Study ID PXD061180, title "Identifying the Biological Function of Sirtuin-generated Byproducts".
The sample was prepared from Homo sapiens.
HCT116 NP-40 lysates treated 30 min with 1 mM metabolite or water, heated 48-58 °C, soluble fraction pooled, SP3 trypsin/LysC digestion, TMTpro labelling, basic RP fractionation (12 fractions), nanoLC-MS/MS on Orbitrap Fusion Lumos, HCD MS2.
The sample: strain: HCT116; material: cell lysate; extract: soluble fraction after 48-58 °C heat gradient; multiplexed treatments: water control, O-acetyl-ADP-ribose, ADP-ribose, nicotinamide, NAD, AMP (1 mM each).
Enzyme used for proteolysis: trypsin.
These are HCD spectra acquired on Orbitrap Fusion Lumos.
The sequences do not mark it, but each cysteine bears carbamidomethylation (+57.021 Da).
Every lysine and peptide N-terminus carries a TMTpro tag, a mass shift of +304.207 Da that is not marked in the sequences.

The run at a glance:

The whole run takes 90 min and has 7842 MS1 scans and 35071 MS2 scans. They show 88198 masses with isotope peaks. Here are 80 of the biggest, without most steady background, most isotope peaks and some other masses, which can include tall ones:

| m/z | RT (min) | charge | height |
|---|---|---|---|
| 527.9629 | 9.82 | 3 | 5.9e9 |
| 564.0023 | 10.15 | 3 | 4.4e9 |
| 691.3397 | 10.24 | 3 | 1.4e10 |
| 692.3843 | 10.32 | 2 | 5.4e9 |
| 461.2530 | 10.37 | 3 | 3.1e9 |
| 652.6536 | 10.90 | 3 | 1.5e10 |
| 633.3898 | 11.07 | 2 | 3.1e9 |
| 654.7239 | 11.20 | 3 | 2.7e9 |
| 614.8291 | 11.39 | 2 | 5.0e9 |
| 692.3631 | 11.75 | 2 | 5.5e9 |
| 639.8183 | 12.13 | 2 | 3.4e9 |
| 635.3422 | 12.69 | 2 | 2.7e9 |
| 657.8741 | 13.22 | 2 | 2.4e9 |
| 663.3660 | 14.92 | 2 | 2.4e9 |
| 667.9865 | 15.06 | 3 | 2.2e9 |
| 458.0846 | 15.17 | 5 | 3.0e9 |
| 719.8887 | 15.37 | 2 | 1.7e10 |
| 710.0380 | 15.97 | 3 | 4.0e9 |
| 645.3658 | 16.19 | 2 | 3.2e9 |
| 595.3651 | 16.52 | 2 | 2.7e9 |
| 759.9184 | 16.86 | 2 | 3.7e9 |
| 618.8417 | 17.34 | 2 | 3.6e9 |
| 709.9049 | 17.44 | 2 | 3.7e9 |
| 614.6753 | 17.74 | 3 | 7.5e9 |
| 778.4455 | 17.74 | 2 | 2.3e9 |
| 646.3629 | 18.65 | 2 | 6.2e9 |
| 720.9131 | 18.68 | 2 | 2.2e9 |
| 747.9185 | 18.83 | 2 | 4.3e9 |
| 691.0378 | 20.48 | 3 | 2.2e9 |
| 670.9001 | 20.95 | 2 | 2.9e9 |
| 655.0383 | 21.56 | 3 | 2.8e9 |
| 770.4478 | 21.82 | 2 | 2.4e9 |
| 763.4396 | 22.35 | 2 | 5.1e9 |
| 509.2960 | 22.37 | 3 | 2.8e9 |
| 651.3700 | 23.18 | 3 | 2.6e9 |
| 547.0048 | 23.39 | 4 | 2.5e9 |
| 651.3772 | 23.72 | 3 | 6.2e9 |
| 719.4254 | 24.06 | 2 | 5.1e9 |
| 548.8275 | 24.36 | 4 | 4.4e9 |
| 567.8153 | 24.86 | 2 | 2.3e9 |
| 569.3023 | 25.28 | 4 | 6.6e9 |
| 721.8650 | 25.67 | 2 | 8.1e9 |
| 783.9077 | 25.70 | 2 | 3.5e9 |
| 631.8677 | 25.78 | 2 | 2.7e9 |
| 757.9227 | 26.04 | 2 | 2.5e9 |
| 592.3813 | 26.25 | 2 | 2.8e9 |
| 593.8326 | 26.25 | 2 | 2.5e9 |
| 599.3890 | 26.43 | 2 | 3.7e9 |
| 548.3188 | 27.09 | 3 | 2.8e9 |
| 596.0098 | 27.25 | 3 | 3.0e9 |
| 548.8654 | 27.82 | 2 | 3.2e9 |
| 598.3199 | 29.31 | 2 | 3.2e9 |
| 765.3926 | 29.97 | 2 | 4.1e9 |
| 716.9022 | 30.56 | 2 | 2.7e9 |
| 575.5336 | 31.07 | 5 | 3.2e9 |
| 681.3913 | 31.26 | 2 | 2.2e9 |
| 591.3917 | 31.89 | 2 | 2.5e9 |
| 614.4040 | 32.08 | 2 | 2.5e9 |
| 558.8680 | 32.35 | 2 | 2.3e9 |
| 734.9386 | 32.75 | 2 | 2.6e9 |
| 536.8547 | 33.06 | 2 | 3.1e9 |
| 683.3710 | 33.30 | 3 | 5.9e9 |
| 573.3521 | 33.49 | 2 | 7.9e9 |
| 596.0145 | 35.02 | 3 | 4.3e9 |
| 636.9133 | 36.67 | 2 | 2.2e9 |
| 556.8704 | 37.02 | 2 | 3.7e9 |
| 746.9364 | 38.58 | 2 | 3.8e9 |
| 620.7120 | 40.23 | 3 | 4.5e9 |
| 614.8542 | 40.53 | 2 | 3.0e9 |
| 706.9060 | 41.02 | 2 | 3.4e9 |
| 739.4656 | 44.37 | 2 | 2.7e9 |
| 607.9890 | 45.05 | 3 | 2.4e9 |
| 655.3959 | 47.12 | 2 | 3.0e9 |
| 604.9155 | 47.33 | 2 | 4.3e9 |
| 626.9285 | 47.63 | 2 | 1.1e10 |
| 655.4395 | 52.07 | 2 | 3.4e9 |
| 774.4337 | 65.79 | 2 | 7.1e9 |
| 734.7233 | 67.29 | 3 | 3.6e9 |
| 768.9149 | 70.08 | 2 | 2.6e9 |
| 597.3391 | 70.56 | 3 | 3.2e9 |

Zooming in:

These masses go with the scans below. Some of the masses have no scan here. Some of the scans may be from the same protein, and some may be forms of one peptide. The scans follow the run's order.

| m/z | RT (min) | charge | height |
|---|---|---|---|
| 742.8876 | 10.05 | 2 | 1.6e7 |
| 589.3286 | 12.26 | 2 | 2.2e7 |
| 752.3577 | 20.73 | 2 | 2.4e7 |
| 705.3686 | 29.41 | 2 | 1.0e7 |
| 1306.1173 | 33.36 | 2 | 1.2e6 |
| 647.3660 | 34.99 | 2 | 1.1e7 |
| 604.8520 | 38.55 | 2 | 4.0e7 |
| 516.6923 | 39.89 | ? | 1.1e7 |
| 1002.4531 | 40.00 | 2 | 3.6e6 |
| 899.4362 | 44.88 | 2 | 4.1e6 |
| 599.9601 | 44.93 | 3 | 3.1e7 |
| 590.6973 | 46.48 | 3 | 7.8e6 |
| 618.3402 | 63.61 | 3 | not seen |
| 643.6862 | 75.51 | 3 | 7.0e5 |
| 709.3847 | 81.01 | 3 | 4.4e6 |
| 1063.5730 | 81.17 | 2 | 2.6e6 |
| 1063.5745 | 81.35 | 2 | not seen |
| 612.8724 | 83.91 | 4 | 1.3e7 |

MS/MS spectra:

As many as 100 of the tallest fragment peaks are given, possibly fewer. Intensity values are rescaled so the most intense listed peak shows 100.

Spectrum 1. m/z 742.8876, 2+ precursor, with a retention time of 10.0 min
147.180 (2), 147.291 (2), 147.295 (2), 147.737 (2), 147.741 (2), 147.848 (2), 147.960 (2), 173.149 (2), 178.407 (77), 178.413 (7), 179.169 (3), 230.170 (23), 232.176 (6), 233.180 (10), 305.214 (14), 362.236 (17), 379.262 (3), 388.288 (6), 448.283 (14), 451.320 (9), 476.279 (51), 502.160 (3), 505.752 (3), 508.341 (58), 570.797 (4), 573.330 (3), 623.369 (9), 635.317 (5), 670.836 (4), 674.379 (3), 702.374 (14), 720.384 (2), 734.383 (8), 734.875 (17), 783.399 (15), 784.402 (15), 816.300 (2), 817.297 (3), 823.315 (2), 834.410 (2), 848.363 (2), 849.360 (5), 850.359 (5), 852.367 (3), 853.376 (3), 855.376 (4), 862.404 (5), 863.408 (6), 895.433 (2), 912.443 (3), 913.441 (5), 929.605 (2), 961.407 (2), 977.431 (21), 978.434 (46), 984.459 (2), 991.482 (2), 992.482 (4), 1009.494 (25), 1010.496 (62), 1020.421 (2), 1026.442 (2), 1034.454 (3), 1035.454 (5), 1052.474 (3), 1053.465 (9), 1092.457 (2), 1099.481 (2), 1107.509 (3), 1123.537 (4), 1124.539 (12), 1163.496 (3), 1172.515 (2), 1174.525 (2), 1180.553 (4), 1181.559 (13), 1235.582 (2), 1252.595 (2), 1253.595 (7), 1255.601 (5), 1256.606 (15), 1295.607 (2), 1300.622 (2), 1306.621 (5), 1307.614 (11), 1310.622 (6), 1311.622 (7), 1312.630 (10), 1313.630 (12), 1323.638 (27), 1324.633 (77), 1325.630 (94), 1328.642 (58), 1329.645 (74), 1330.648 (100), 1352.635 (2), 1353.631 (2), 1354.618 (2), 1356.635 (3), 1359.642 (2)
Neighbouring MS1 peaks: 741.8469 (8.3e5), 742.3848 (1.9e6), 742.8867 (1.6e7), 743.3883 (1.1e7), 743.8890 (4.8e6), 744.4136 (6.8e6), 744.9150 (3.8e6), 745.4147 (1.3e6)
Ion assignments: y1 (451.320), y2 (508.341), y3 (623.369), y4 (783.399), y5 (912.443), y6 (1009.494), y7 (1123.537), b1 (362.236), b2 (476.279), b3 (573.330), b4 (702.374), b5 (862.404), b6 (977.431), b7 (1034.454), y6-18 (991.482), a2 (448.283), a4 (674.379), a5 (834.410), int. PECD (502.160), intact tag (305.214), y4 M+1 (784.402)
Sequence: GNPECDGK - high, 99%
Protein: Suppressor of tumorigenicity 14 protein (ST14, Q9Y5Y6)

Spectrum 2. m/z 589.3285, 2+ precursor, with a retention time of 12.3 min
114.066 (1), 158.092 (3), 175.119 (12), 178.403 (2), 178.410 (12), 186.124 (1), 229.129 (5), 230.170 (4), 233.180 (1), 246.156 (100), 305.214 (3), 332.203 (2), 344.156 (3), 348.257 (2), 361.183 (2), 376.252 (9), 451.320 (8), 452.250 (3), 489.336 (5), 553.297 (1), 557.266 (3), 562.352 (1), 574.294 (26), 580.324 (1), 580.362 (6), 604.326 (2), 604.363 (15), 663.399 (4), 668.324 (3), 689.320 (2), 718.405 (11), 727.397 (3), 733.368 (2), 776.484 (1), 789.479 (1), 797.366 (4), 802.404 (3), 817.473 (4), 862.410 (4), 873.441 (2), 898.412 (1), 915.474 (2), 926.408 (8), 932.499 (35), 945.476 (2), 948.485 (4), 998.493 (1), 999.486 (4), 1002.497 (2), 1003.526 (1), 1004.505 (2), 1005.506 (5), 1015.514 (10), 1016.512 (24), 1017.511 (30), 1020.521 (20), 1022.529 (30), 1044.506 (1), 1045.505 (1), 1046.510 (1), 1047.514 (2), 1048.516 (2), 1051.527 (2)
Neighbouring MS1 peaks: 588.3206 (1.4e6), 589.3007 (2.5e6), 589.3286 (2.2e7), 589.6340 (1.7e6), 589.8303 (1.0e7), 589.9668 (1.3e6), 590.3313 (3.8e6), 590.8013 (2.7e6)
Ion assignments: y1 (175.119), y2 (246.156), y3 (361.183), y5 (574.294), y6 (689.320), y7 (802.404), b1 (376.252), b2 (489.336), b3 (604.363), b4 (718.405), b5 (817.473), b6 (932.499), y1-17 (158.092), y2-17 (229.129), y3-17 (344.156), y5-17 (557.266), b6-17 (915.474), a1 (348.257), a5 (789.479), prec-18^2 (580.324), intact tag (305.214)
Sequence: ALDNVDAR - high, 99%
Protein: Ubiquitin-like modifier-activating enzyme 1 (UBA1, P22314)

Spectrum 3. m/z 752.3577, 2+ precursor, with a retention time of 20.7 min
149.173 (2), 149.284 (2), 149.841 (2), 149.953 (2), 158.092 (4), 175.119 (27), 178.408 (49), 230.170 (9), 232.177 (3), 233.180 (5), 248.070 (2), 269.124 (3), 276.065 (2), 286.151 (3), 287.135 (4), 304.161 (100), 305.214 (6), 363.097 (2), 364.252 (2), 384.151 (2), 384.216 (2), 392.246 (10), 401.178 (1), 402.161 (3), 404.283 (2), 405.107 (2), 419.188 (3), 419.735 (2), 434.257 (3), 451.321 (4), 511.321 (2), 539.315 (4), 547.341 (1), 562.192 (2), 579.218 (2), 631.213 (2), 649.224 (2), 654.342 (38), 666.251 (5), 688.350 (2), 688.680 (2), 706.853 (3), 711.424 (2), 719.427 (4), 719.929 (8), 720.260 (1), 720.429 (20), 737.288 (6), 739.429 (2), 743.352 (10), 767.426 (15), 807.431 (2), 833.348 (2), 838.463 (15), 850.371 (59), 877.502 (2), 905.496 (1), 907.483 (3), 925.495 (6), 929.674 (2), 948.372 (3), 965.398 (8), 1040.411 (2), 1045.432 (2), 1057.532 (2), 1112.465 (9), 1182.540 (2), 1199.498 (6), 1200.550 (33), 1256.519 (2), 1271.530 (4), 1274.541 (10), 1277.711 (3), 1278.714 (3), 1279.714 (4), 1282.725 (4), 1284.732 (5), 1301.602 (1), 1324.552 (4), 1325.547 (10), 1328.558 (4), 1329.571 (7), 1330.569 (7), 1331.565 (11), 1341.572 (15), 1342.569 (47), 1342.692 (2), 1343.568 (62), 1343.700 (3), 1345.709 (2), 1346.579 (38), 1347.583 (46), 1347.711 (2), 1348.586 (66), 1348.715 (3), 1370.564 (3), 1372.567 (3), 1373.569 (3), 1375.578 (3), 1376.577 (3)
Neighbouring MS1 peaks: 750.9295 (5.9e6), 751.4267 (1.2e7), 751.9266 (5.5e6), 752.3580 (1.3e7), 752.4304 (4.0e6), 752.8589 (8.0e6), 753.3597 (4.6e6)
Ion assignments: y1 (175.119), y2 (304.161), y3 (419.188), y4 (579.218), y5 (666.251), y6 (737.288), y7 (850.371), y8 (965.398), y9 (1112.465), b1 (392.246), b2 (539.315), b3 (654.342), b4 (767.426), b5 (838.463), b6 (925.495), b8 (1200.550), y1-17 (158.092), y2-18 (286.151), y2-17 (287.135), y3-18 (401.178), y3-17 (402.161), y4-17 (562.192), y5-17 (649.224), y6-17 (720.260), y7-17 (833.348), y8-17 (948.372), b6-18 (907.483), b8-18 (1182.540), a1 (364.252), a2 (511.321), a4 (739.429), prec-18^2 (743.352), int. SC (248.070), int. CD (276.065), int. SCD (363.097), int. CDE (405.107), intact tag (305.214)
Sequence: SFDLASCDER - high, 99%
Protein: Suppressor of tumorigenicity 14 protein (ST14, Q9Y5Y6)

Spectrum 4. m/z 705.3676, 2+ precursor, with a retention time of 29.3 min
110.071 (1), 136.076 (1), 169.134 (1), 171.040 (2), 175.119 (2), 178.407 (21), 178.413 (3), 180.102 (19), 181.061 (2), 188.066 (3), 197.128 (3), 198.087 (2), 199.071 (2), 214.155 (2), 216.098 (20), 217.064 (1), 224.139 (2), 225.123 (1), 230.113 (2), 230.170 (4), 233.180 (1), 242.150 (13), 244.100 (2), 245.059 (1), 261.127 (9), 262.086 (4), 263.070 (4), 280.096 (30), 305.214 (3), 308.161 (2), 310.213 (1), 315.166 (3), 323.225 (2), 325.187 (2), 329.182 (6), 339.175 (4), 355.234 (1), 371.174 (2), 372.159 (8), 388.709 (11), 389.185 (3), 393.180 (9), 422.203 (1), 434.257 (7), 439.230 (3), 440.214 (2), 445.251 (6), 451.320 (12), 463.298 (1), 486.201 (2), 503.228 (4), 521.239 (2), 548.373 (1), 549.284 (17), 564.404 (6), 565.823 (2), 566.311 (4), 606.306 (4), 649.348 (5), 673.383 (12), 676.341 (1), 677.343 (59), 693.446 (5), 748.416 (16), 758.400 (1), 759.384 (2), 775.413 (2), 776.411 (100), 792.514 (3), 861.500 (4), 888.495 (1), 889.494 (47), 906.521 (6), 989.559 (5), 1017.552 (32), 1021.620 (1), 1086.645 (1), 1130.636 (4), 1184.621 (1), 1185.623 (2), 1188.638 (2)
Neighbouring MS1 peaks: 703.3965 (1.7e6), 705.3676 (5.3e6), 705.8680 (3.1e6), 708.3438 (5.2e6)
Ion assignments: y2 (280.096), y3 (393.180), y4 (521.239), b1 (434.257), b2 (549.284), b3 (677.343), b4 (776.411), b5 (889.494), b6 (1017.552), b7 (1130.636), y2-64 (216.098), y2-18 (262.086), y2-17 (263.070), y3-64 (329.182), y4-18 (503.228), b4-18 (758.400), b4-17 (759.384), a3 (649.348), a4 (748.416), a5 (861.500), a6 (989.559), int. IQ-28 (214.155), int. IQ (242.150), int. LM(+15.99) (261.127), int. IQL (355.234), int. QLM(+15.99) (389.185), intact tag (305.214)
Sequence: EDQVIQLM(+15.99)N - high, 99%
Protein: Dolichyl-diphosphooligosaccharide--protein glycosyltransferase subunit 2 (RPN2, P04844)

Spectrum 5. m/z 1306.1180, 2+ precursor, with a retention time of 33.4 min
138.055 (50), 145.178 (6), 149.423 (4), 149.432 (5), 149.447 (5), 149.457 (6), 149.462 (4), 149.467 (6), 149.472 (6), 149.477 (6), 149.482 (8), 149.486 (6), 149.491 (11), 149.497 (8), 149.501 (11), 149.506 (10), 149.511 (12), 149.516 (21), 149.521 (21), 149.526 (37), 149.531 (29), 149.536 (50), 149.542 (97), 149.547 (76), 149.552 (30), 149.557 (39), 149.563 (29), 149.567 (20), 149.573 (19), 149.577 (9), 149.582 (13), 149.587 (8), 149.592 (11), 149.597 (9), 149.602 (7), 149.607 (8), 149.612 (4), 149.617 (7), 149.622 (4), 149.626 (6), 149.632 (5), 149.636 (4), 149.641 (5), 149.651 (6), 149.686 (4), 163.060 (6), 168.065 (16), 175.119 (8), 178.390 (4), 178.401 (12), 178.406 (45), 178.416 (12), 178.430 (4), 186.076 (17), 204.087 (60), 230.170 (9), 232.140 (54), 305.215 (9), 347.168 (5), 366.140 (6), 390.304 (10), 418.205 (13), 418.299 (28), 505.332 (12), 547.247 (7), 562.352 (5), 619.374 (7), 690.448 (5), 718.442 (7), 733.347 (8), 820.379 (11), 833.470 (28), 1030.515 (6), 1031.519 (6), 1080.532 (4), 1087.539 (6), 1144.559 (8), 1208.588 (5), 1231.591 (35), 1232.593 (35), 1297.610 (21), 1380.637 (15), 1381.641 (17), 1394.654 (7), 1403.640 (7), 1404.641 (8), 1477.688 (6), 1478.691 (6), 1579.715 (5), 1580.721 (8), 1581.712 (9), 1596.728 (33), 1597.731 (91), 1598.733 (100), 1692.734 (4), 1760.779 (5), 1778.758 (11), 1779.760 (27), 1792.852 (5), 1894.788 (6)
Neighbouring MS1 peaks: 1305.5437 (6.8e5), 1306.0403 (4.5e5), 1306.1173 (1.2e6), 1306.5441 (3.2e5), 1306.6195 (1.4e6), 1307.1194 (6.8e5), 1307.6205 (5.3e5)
Ion assignments: y1 (175.119), y2 (232.140), y3 (347.168), y4 (418.205), y5 (547.247), y7 (733.347), y8 (820.379), y10 (1030.515), y11 (1087.539), y12 (1144.559), y13 (1231.591), y15 (1403.640), y18 (1778.758), b1 (418.299), b2 (505.332), b3 (562.352), b4 (619.374), b5 (718.442), b6 (833.470), b8 (1080.532), b9 (1208.588), b11 (1380.637), b14 (1581.712), a1 (390.304), a5 (690.448), prec-17^2 (1297.610), intact tag (305.215), y10 M+1 (1031.519), y13 M+1 (1232.593), b11 M+1 (1381.641), y15 M+1 (1404.641)
Sequence: LSGGVDSCQGDSGGPLSSVEADGR - high, 99%
Protein: Suppressor of tumorigenicity 14 protein (ST14, Q9Y5Y6)

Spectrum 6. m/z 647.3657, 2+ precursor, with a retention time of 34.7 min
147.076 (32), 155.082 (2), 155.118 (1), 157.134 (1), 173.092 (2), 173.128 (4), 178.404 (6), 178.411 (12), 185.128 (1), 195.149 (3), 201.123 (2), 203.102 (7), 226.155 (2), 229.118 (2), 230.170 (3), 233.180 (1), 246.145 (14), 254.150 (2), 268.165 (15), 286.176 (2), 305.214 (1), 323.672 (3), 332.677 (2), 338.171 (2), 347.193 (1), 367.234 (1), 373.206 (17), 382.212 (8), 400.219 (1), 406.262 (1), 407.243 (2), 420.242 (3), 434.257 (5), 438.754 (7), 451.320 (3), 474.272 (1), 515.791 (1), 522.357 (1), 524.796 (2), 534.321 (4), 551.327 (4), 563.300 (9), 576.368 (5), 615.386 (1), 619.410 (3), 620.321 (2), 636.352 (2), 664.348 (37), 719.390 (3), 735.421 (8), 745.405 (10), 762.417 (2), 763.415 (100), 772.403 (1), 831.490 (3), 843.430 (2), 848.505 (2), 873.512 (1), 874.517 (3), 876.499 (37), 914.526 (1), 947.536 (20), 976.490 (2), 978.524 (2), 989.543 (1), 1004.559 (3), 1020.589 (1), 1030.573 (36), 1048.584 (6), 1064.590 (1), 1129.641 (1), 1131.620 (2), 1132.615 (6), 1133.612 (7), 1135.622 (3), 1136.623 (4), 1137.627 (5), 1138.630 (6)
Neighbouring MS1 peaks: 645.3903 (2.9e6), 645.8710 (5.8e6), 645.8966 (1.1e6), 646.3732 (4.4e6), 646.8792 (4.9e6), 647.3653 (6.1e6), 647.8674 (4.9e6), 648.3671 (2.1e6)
Ion assignments: y1 (147.076), y2 (246.145), y3 (347.193), b1 (434.257), b2 (563.300), b3 (664.348), b4 (763.415), b5 (876.499), b6 (947.536), b7 (1048.584), y2-17 (229.118), y4-18 (400.219), b4-18 (745.405), b7-18 (1030.573), b8-18 (1129.641), a1 (406.262), a3 (636.352), a4 (735.421), a5 (848.505), a7 (1020.589), int. AT-18 (155.082), int. LA-28 (157.134), int. AT (173.092), int. TV-28 (173.128), int. LA (185.128), int. TV (201.123), int. LAT-18 (268.165), int. LAT (286.176), intact tag (305.214)
Sequence: EETVLATVQ - high, 99%
Protein: Dolichyl-diphosphooligosaccharide--protein glycosyltransferase subunit 2 (RPN2, P04844)

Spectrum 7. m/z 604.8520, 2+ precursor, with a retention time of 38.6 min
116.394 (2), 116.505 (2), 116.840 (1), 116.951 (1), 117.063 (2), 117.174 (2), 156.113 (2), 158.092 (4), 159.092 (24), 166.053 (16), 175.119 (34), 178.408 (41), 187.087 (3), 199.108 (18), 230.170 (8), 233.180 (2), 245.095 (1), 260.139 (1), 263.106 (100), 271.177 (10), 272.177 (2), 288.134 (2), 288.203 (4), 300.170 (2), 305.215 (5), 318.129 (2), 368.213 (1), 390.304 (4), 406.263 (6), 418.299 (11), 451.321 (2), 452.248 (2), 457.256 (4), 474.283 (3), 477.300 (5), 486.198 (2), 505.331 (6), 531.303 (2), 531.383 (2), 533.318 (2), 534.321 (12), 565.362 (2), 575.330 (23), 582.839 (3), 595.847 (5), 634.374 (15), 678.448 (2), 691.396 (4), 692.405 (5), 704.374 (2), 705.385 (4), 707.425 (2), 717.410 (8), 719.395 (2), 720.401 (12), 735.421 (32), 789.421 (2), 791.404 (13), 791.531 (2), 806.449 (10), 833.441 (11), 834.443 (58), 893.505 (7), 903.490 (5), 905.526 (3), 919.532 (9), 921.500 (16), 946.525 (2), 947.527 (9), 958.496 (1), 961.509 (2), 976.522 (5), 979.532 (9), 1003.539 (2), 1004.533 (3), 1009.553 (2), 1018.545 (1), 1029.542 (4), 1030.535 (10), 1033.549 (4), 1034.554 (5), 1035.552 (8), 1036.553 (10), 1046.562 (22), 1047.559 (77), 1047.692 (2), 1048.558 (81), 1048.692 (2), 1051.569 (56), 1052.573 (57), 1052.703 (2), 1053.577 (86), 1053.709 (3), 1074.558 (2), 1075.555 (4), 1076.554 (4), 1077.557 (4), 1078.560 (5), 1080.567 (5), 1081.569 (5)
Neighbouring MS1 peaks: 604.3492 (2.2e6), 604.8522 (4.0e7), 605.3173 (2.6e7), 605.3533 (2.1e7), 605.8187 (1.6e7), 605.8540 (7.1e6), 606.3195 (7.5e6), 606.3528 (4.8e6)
Ion assignments: y1 (175.119), y2 (288.203), y3 (474.283), y4 (575.330), y5 (704.374), y6 (791.404), b1 (418.299), b2 (505.331), b3 (634.374), b4 (735.421), b5 (921.500), y1-17 (158.092), y2-17 (271.177), y3-17 (457.256), b4-18 (717.410), b5-18 (903.490), a1 (390.304), a4 (707.425), a5 (893.505), prec-18^2 (595.847), int. SET (318.129), immonium W (159.092), intact tag (305.215)
Sequence: LSETWLR - high, 99%
Protein: tRNA (adenine(58)-N(1))-methyltransferase non-catalytic subunit TRM6 (TRMT6, Q9UJA5)

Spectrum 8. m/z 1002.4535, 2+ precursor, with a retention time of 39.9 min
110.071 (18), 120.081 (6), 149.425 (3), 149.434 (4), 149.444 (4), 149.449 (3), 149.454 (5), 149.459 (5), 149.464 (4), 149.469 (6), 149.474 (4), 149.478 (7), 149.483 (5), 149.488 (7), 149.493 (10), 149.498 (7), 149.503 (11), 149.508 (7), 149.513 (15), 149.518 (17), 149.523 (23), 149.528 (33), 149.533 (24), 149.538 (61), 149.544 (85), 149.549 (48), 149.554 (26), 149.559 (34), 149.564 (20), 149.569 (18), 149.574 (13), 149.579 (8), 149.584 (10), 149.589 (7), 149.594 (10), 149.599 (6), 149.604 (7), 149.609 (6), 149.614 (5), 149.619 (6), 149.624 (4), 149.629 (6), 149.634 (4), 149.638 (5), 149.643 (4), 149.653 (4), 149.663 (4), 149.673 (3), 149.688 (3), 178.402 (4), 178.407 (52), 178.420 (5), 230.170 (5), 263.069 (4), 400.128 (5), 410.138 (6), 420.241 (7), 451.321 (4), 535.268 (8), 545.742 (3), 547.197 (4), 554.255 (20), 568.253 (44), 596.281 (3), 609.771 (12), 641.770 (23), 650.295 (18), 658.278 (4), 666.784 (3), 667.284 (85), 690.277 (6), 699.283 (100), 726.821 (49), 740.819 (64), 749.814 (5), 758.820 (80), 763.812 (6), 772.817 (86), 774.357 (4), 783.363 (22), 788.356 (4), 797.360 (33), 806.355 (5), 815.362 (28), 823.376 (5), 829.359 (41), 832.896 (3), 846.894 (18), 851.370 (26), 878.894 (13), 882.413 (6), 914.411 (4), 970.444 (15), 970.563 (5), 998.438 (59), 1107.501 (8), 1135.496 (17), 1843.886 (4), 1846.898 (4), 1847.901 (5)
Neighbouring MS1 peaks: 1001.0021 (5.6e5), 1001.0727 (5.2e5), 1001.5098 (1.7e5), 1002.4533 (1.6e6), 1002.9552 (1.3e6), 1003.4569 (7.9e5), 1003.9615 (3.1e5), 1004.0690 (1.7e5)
Ion assignments: b1 (420.241), b2 (535.268), b3 (650.295), b5 (851.370), b6 (998.438), b7 (1135.496), b7^2 (568.253), b8^2 (641.770), b9^2 (699.283), b10^2 (772.817), b11^2 (829.359), b12^2 (878.894), b13^2 (914.411), b9-18^2 (690.277), b10-18^2 (763.812), a5 (823.376), a6 (970.444), a7 (1107.501), int. HM(+15.99)D (400.128), int. M(+15.99)DF (410.138), int. FHM(+15.99)D (547.197), immonium H (110.071), immonium F (120.081)
Sequence: DDDSNFHM(+15.99)DFIVAAS - high, 99%
Protein: Ubiquitin-like modifier-activating enzyme 1 (UBA1, P22314)

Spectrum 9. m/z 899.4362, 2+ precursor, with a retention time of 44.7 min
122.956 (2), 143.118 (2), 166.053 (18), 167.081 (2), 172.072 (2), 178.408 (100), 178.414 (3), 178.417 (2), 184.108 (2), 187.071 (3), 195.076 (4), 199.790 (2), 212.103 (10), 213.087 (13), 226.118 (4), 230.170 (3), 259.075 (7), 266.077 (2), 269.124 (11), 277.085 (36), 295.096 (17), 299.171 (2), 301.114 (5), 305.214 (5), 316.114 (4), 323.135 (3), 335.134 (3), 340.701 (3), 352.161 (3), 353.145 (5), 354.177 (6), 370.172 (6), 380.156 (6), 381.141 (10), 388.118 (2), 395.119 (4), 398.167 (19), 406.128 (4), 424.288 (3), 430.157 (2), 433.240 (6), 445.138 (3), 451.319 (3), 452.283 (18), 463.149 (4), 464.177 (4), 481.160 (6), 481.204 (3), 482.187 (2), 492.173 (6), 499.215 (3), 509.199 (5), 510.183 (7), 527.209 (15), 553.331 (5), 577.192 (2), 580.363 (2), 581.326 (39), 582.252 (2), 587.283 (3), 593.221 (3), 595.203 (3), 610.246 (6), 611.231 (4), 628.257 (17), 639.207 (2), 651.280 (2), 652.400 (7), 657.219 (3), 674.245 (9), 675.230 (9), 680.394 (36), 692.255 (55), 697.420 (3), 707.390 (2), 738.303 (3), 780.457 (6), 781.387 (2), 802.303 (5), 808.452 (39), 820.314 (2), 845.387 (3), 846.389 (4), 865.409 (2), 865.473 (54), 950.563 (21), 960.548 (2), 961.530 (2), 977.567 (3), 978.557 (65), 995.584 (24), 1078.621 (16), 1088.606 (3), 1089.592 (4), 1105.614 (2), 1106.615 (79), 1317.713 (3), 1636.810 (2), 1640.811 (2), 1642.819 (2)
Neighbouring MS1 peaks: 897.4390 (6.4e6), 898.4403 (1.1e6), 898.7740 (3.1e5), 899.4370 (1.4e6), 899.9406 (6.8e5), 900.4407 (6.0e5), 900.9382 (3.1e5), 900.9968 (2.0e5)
Ion assignments: y1 (166.053), y2 (295.096), y4 (481.160), y5 (595.203), y6 (692.255), y7 (820.314), b1 (452.283), b2 (581.326), b3 (680.394), b4 (808.452), b5 (865.473), b6 (978.557), b7 (1106.615), b9 (1317.713), y2-18 (277.085), y3-18 (406.128), y4-18 (463.149), y5-18 (577.192), y6-64 (628.257), y6-18 (674.245), y6-17 (675.230), y7-18 (802.303), b6-18 (960.548), b6-17 (961.530), b7-18 (1088.606), b7-17 (1089.592), a1 (424.288), a2 (553.331), a3 (652.400), a4 (780.457), a6 (950.563), a7 (1078.621), int. NG (172.072), int. PN-28 (184.108), int. GE (187.071), int. PN (212.103), int. QP (226.118), int. PNG (269.124), int. QGL (299.171), int. NGE (301.114), int. GEE (316.114), int. PNGE (398.167), int. NGEE (430.157), int. PNGEE (527.209), intact tag (305.214)
Sequence: FEVQGLQPNGEEM(+15.99) - high, 99%
Protein: Ubiquitin-like modifier-activating enzyme 1 (UBA1, P22314)

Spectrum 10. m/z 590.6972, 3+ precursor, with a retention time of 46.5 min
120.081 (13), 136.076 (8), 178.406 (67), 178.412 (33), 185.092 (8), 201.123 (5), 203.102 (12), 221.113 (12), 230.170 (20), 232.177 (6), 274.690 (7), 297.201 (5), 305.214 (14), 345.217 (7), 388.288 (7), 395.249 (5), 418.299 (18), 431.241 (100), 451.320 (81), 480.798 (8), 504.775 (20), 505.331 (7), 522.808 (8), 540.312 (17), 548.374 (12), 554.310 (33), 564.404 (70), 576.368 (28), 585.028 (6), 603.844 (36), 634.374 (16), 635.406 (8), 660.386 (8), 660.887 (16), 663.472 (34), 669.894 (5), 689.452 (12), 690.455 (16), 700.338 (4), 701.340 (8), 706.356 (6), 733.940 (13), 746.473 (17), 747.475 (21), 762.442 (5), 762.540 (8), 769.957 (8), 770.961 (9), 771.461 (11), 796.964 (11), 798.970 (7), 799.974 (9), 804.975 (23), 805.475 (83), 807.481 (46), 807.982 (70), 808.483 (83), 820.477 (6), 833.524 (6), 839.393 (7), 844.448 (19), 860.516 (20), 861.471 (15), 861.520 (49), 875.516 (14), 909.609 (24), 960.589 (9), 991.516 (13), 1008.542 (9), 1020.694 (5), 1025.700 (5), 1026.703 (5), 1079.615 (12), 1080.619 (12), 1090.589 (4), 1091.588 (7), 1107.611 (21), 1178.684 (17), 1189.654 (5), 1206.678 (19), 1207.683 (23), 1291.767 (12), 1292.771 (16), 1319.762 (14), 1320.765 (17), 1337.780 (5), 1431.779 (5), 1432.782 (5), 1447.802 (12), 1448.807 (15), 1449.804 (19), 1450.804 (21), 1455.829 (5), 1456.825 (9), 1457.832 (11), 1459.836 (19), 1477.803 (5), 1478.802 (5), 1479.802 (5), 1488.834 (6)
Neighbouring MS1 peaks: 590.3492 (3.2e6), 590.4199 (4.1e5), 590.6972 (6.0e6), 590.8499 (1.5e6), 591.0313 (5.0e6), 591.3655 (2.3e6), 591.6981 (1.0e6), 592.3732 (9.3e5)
Ion assignments: y1 (451.320), y2 (564.404), y3 (663.472), y4 (762.540), y5 (909.609), b1 (418.299), b3^2 (345.217), b5 (861.471), b5^2 (431.241), b6 (1008.542), b6^2 (504.775), b7 (1107.611), b7^2 (554.310), b8 (1206.678), b8^2 (603.844), b9 (1319.762), b9^2 (660.386), y8-18 (1178.684), b5-17 (844.448), b6-17 (991.516), b7-17 (1090.589), b8-17 (1189.654), a7 (1079.615), a9 (1291.767), prec-17^3 (585.028), immonium F (120.081), intact tag (305.214), a7 M+1 (1080.619), b8 M+1 (1207.683), a9 M+1 (1292.771), b9 M+1 (1320.765)
Sequence: IRDGDFVVLK - high, 99%
Protein: tRNA (adenine(58)-N(1))-methyltransferase non-catalytic subunit TRM6 (TRMT6, Q9UJA5)

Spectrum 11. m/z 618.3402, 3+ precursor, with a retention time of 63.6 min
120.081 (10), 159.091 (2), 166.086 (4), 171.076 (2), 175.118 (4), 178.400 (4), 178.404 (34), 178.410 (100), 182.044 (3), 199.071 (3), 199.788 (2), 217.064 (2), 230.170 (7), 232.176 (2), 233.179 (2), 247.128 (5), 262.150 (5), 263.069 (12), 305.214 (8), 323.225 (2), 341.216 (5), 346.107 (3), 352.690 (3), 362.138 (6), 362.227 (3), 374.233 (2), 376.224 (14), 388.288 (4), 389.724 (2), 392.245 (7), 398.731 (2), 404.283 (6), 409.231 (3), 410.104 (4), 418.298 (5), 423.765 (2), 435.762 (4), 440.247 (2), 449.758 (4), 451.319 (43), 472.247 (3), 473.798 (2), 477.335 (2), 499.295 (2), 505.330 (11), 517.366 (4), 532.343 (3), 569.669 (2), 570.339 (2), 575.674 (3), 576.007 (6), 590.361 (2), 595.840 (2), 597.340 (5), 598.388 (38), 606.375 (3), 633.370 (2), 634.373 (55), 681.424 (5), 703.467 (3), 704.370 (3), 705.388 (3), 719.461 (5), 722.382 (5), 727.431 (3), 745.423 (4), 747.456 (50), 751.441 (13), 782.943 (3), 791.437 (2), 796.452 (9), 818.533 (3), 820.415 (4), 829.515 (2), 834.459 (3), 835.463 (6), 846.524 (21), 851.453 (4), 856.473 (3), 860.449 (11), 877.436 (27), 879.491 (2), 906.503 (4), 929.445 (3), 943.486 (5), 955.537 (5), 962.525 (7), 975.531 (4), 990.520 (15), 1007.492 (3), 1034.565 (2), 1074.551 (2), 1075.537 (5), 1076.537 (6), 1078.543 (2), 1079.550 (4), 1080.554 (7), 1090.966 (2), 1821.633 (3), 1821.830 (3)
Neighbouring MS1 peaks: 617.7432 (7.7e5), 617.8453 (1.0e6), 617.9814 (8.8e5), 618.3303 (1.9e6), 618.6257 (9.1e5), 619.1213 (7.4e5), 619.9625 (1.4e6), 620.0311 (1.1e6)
Ion assignments: y1 (451.319), y2 (598.388), y3 (745.423), y4 (860.449), y5 (1007.492), b1 (392.245), b2 (505.330), b3 (634.373), b4 (747.456), b5 (846.524), y3-64 (681.424), y4-64 (796.452), y5-64 (943.486), y9-18^2 (722.382), a2 (477.335), a3 (606.375), a4 (719.461), a5 (818.533), int. VM(+15.99)D (362.138), int. M(+15.99)DM(+15.99) (410.104), immonium F (120.081), intact tag (305.214)
Sequence: SLELVM(+15.99)DM(+15.99)FK - high, 99%
Protein: Manganese-dependent ADP-ribose/CDP-alcohol diphosphatase (ADPRM, Q3LIE5)

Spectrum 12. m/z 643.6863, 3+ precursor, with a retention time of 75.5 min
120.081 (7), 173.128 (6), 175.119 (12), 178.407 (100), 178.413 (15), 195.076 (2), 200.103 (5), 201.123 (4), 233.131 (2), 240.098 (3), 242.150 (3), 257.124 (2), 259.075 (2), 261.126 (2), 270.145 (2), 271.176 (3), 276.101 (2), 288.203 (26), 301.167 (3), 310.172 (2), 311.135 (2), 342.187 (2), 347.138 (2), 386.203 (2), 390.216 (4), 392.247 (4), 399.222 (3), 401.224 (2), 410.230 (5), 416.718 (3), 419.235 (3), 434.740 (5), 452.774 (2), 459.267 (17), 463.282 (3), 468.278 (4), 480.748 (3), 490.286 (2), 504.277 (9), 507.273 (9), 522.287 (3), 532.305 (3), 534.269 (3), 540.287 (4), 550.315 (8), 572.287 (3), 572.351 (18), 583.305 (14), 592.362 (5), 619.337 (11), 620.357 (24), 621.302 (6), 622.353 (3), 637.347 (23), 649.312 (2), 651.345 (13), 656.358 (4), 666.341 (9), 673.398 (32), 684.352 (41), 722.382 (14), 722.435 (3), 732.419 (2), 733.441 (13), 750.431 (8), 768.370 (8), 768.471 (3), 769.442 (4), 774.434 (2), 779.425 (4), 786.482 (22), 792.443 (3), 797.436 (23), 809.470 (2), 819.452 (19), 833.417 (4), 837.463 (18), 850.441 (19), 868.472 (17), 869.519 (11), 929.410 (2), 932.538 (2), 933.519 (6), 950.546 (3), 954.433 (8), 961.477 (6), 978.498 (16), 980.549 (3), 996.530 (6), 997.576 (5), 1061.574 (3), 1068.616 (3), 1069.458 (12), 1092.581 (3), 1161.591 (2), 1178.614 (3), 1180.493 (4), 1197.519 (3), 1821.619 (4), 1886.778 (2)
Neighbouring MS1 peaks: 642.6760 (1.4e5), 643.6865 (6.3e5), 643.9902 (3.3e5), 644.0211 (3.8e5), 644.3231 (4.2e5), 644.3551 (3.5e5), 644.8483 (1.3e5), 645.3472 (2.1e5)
Ion assignments: y1 (175.119), y2 (288.203), y4 (459.267), y5 (572.351), y6 (673.398), y7 (786.482), y8 (933.519), y9 (1061.574), b1 (468.278), b2 (583.305), b3 (684.352), b4 (797.436), b5 (868.472), b6 (996.530), y2-17 (271.176), y7-18 (768.471), y8-64 (869.519), y9-64 (997.576), y9-18^2 (522.287), y10-64 (1068.616), y13-18^2 (722.382), b3-18 (666.341), b4-18 (779.425), a3 (656.358), a4 (769.442), prec-64^3 (622.353), int. AQM(+15.99) (347.138), int. TLGN (386.203)
Sequence: YDTLAQM(+15.99)LTLGNIR - high, 99%
Protein: tRNA (adenine(58)-N(1))-methyltransferase non-catalytic subunit TRM6 (TRMT6, Q9UJA5)

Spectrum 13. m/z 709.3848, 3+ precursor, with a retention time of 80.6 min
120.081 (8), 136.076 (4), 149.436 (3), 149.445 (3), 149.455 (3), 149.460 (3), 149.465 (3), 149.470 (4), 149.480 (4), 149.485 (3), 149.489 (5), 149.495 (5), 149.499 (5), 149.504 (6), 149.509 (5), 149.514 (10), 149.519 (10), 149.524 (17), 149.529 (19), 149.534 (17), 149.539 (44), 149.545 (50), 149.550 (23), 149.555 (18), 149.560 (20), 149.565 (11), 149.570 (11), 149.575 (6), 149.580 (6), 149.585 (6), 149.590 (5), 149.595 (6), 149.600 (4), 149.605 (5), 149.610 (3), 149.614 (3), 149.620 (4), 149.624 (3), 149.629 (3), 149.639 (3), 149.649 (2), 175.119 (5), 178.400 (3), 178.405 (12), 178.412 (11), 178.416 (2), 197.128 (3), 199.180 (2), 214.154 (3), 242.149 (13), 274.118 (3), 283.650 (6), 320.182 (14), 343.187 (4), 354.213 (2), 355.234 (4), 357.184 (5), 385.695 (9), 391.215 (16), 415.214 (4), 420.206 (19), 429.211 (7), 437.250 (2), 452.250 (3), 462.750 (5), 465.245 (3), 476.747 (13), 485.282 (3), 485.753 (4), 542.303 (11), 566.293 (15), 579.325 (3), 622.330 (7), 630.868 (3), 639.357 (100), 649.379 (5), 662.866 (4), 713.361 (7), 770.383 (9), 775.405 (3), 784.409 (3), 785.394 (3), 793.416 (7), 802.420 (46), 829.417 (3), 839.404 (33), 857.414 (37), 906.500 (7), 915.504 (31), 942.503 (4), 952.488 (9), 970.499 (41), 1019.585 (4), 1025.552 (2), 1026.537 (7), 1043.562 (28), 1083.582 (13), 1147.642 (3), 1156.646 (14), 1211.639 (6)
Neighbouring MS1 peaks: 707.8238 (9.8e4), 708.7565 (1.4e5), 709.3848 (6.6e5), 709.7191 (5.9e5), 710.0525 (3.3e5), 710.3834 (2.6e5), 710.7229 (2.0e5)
Ion assignments: y1 (175.119), y5 (485.282), y6 (542.303), y7 (639.357), y7^2 (320.182), y8 (802.420), y9 (915.504), y10 (1043.562), y11 (1156.646), b1 (452.250), b3 (566.293), b4 (713.361), b5 (770.383), b6 (857.414), b7 (970.499), b8 (1083.582), b9 (1211.639), y3-17 (354.213), y7-17 (622.330), y8-17 (785.394), y10-17 (1026.537), b6-64 (793.416), b6-18 (839.404), b7-64 (906.500), b7-18 (952.488), b8-64 (1019.585), b9-64 (1147.642), a6 (829.417), a7 (942.503), int. PV (197.128), int. IQ-28 (214.154), int. IQ (242.149), int. IIQ (355.234), int. PGGGPV (465.245), immonium F (120.081), immonium Y (136.076)
Sequence: M(+15.99)GGFGSIIQLYPGGGPVR - high, 99%
Protein: tRNA (adenine(58)-N(1))-methyltransferase non-catalytic subunit TRM6 (TRMT6, Q9UJA5)

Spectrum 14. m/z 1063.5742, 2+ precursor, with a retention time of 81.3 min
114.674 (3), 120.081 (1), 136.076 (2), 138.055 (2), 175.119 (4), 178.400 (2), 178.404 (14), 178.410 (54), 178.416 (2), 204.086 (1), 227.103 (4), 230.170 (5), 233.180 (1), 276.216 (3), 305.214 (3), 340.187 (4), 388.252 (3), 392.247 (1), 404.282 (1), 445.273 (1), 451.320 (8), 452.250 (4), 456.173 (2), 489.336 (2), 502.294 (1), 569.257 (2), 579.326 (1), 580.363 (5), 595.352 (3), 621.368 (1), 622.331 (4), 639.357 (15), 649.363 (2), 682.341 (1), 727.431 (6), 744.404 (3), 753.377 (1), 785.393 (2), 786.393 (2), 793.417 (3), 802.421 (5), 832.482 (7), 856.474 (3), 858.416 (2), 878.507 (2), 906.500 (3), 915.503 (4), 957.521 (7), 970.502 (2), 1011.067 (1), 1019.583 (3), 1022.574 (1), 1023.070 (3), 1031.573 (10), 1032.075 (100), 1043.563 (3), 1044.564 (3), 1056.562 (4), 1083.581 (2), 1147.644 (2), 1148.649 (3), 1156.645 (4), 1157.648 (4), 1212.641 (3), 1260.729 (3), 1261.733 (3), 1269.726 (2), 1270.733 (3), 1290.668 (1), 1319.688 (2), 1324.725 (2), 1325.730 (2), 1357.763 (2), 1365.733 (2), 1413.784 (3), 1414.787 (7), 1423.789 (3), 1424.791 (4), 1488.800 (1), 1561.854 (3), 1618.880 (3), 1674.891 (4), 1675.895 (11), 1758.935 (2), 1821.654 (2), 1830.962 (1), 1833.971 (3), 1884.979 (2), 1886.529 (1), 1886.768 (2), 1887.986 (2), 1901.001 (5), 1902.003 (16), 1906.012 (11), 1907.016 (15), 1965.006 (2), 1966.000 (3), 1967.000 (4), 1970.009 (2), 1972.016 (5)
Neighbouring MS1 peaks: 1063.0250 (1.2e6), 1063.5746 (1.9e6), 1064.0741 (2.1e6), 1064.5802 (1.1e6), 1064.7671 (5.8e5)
The same neutral mass as scan 13, in a different charge state. Recurring here: scan 13's b7, b8, y1, y7, y8, y9, y10 and y11.
Ion assignments: y1 (175.119), y7 (639.357), y8 (802.421), y9 (915.503), y10 (1043.563), y11 (1156.645), y12 (1269.726), y14 (1413.784), y17 (1674.891), b1 (452.250), b7 (970.502), b8 (1083.581), b10 (1324.725), y7-17 (622.331), y8-17 (785.393), b2-64 (445.273), b3-64 (502.294), b4-64 (649.363), b6-64 (793.417), b7-64 (906.500), b8-64 (1019.583), b9-64 (1147.644), b10-64 (1260.729), b11-64 (1423.789), prec-64^2 (1031.573), immonium F (120.081), immonium Y (136.076), intact tag (305.214), y10 M+1 (1044.564), b9-64 M+1 (1148.649), y11 M+1 (1157.648), b10-64 M+1 (1261.733), y12 M+1 (1270.733), b10 M+1 (1325.730), b11-64 M+1 (1424.791)
Sequence: M(+15.99)GGFGSIIQLYPGGGPVR - fairly high, 90%
Protein: tRNA (adenine(58)-N(1))-methyltransferase non-catalytic subunit TRM6 (TRMT6, Q9UJA5)

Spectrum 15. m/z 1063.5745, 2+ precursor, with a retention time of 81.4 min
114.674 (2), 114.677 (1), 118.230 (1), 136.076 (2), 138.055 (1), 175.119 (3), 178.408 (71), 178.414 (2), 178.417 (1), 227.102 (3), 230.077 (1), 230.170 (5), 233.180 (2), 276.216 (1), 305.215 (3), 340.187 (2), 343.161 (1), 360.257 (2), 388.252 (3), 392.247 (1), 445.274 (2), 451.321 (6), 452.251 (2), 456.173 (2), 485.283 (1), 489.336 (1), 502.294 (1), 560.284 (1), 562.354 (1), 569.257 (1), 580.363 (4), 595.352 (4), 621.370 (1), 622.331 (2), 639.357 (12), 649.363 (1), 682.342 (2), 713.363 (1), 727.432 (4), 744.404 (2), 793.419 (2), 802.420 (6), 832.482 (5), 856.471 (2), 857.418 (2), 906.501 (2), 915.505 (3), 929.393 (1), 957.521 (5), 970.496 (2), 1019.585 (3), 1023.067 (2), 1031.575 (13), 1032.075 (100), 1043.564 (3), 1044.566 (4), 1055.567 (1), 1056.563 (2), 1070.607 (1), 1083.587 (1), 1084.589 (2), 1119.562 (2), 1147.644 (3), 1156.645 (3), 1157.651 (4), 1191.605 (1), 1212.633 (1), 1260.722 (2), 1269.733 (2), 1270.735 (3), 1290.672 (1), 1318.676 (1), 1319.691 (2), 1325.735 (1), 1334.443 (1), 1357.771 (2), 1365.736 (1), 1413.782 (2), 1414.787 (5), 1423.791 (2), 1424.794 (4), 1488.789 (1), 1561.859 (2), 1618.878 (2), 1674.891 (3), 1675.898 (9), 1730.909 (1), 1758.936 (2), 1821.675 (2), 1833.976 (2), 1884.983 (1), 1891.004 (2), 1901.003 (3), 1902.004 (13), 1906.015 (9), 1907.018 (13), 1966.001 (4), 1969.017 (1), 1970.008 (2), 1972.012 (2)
The same precursor as scan 14 and at about the same time. Shared peaks include scan 14's y7, y8, y9, y10, y11, y12, y14 and y17.
Ion assignments: y1 (175.119), y5 (485.283), y7 (639.357), y8 (802.420), y9 (915.505), y10 (1043.564), y11 (1156.645), y12 (1269.733), y14 (1413.782), y17 (1674.891), b1 (452.251), b4 (713.363), b6 (857.418), b7 (970.496), b8 (1083.587), y7-17 (622.331), b2-64 (445.274), b3-64 (502.294), b4-64 (649.363), b6-64 (793.419), b7-64 (906.501), b8-64 (1019.585), b9-64 (1147.644), b10-64 (1260.722), b11-64 (1423.791), prec-64^2 (1031.575), immonium Y (136.076), intact tag (305.215), y10 M+1 (1044.566), b8 M+1 (1084.589), y11 M+1 (1157.651), y12 M+1 (1270.735), b11-64 M+1 (1424.794)
Sequence: M(+15.99)GGFGSIIQLYPGGGPVR - fairly high, 90%
Protein: tRNA (adenine(58)-N(1))-methyltransferase non-catalytic subunit TRM6 (TRMT6, Q9UJA5)

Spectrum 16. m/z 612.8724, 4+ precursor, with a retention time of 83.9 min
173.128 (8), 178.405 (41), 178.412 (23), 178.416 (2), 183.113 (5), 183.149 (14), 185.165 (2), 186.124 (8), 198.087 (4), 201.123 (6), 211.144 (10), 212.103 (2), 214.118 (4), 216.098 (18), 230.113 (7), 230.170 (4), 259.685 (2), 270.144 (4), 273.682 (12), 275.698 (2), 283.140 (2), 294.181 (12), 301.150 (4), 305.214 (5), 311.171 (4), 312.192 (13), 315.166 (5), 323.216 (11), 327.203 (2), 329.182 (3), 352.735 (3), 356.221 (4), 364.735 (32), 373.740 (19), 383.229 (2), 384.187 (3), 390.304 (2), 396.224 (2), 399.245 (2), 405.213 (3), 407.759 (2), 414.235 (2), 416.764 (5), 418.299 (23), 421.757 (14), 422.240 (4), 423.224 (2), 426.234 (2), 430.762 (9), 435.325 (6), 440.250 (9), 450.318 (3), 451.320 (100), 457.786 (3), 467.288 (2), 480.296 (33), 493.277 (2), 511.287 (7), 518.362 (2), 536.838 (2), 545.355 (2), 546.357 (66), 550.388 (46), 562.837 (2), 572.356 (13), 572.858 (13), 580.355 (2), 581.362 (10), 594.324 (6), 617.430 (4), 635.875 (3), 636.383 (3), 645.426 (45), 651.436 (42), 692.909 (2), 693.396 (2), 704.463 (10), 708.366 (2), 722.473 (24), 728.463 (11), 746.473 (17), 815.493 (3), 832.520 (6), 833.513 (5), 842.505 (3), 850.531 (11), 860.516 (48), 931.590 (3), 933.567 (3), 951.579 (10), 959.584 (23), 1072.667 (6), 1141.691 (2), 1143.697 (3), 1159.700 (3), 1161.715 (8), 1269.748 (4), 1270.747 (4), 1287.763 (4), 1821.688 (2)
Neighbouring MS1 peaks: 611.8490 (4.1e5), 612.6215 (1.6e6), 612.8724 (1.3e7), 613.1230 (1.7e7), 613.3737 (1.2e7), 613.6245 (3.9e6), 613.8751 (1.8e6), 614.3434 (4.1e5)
Ion assignments: y1 (451.320), y2 (550.388), y2^2 (275.698), y3 (651.436), y4 (722.473), y5 (850.531), y6 (951.579), y8 (1161.715), y8^2 (581.362), b1 (418.299), b2 (546.357), b3 (645.426), b4 (746.473), b5 (860.516), b6 (959.584), b7 (1072.667), b8 (1159.700), b9 (1287.763), y4-18 (704.463), y4-18^2 (352.735), y5-18 (832.520), y5-17 (833.513), y5-18^2 (416.764), y6-18 (933.567), y6-18^2 (467.288), y8-18 (1143.697), y8-18^2 (572.356), y9-18^2 (636.383), b4-18 (728.463), b5-18 (842.505), b8-18 (1141.691), b9-18 (1269.748), a1 (390.304), a2 (518.362), a3 (617.430), a6 (931.590), int. VT-28 (173.128), int. VT-18 (183.113), int. PL-28 (183.149), int. NV-28 (186.124), int. TN-18 (198.087), int. VT (201.123), int. PL (211.144), int. TQ-18 (212.103), int. NV (214.118), int. TN (216.098), int. TQ (230.113), int. TQA-18 (283.140), int. PLT-18 (294.181), int. TQA (301.150), int. QVT-18 (311.171), int. PLT (312.192), int. VTN (315.166), int. NVL (327.203), int. QVT (329.182), int. VTNV (414.235), int. LSQP (426.234), int. QPLT (440.250), int. PLTQA (511.287), intact tag (305.214), y8-18^2 M+1 (572.858), b9-18 M+1 (1270.747)
Sequence: LQVTNVLSQPLTQATVK - high, 99%
Protein: Dolichyl-diphosphooligosaccharide--protein glycosyltransferase subunit 2 (RPN2, P04844)

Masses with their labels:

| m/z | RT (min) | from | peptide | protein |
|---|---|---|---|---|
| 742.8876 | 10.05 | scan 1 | GNPECDGK | ST14 |
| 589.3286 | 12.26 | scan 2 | ALDNVDAR | UBA1 |
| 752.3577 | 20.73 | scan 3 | SFDLASCDER | ST14 |
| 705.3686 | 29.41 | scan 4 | EDQVIQLM(+15.99)N | RPN2 |
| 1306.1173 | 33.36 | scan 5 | LSGGVDSCQGDSGGPLSSVEADGR | ST14 |
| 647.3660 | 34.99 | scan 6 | EETVLATVQ | RPN2 |
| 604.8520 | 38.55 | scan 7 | LSETWLR | TRMT6 |
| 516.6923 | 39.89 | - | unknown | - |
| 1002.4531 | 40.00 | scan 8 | DDDSNFHM(+15.99)DFIVAAS | UBA1 |
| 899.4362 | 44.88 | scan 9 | FEVQGLQPNGEEM(+15.99) | UBA1 |
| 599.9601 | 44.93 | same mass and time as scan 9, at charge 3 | FEVQGLQPNGEEM(+15.99) | UBA1 |
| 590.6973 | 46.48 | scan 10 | IRDGDFVVLK | TRMT6 |
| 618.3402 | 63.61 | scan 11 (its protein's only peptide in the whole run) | SLELVM(+15.99)DM(+15.99)FK | ADPRM (rests on one peptide) |
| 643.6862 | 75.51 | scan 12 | YDTLAQM(+15.99)LTLGNIR | TRMT6 |
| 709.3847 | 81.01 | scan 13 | M(+15.99)GGFGSIIQLYPGGGPVR | TRMT6 |
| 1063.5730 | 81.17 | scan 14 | M(+15.99)GGFGSIIQLYPGGGPVR | TRMT6 |
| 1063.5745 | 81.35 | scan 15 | M(+15.99)GGFGSIIQLYPGGGPVR | TRMT6 |
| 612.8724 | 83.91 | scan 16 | LQVTNVLSQPLTQATVK | RPN2 |

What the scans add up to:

- Scans 1, 3 and 5: 3 peptides of Suppressor of tumorigenicity 14 protein (ST14, Q9Y5Y6). These scans cover residues 262-271, 583-590 and 794-817 of its 855 residues.
- Scans 2, 8 and 9: 3 peptides of Ubiquitin-like modifier-activating enzyme 1 (UBA1, P22314). These scans cover residues 574-581, 852-866 and 958-970 of its 1058 residues.
- Scans 4, 6 and 16: 3 peptides of Dolichyl-diphosphooligosaccharide--protein glycosyltransferase subunit 2 (RPN2, P04844). These scans cover residues 155-163, 230-238 and 290-306 of its 631 residues.
- Scans 7, 10, 12, 13, 14 and 15: 4 peptides of tRNA (adenine(58)-N(1))-methyltransferase non-catalytic subunit TRM6 (TRMT6, Q9UJA5). These scans cover residues 20-29, 185-198, 221-238 and 425-431 of its 497 residues.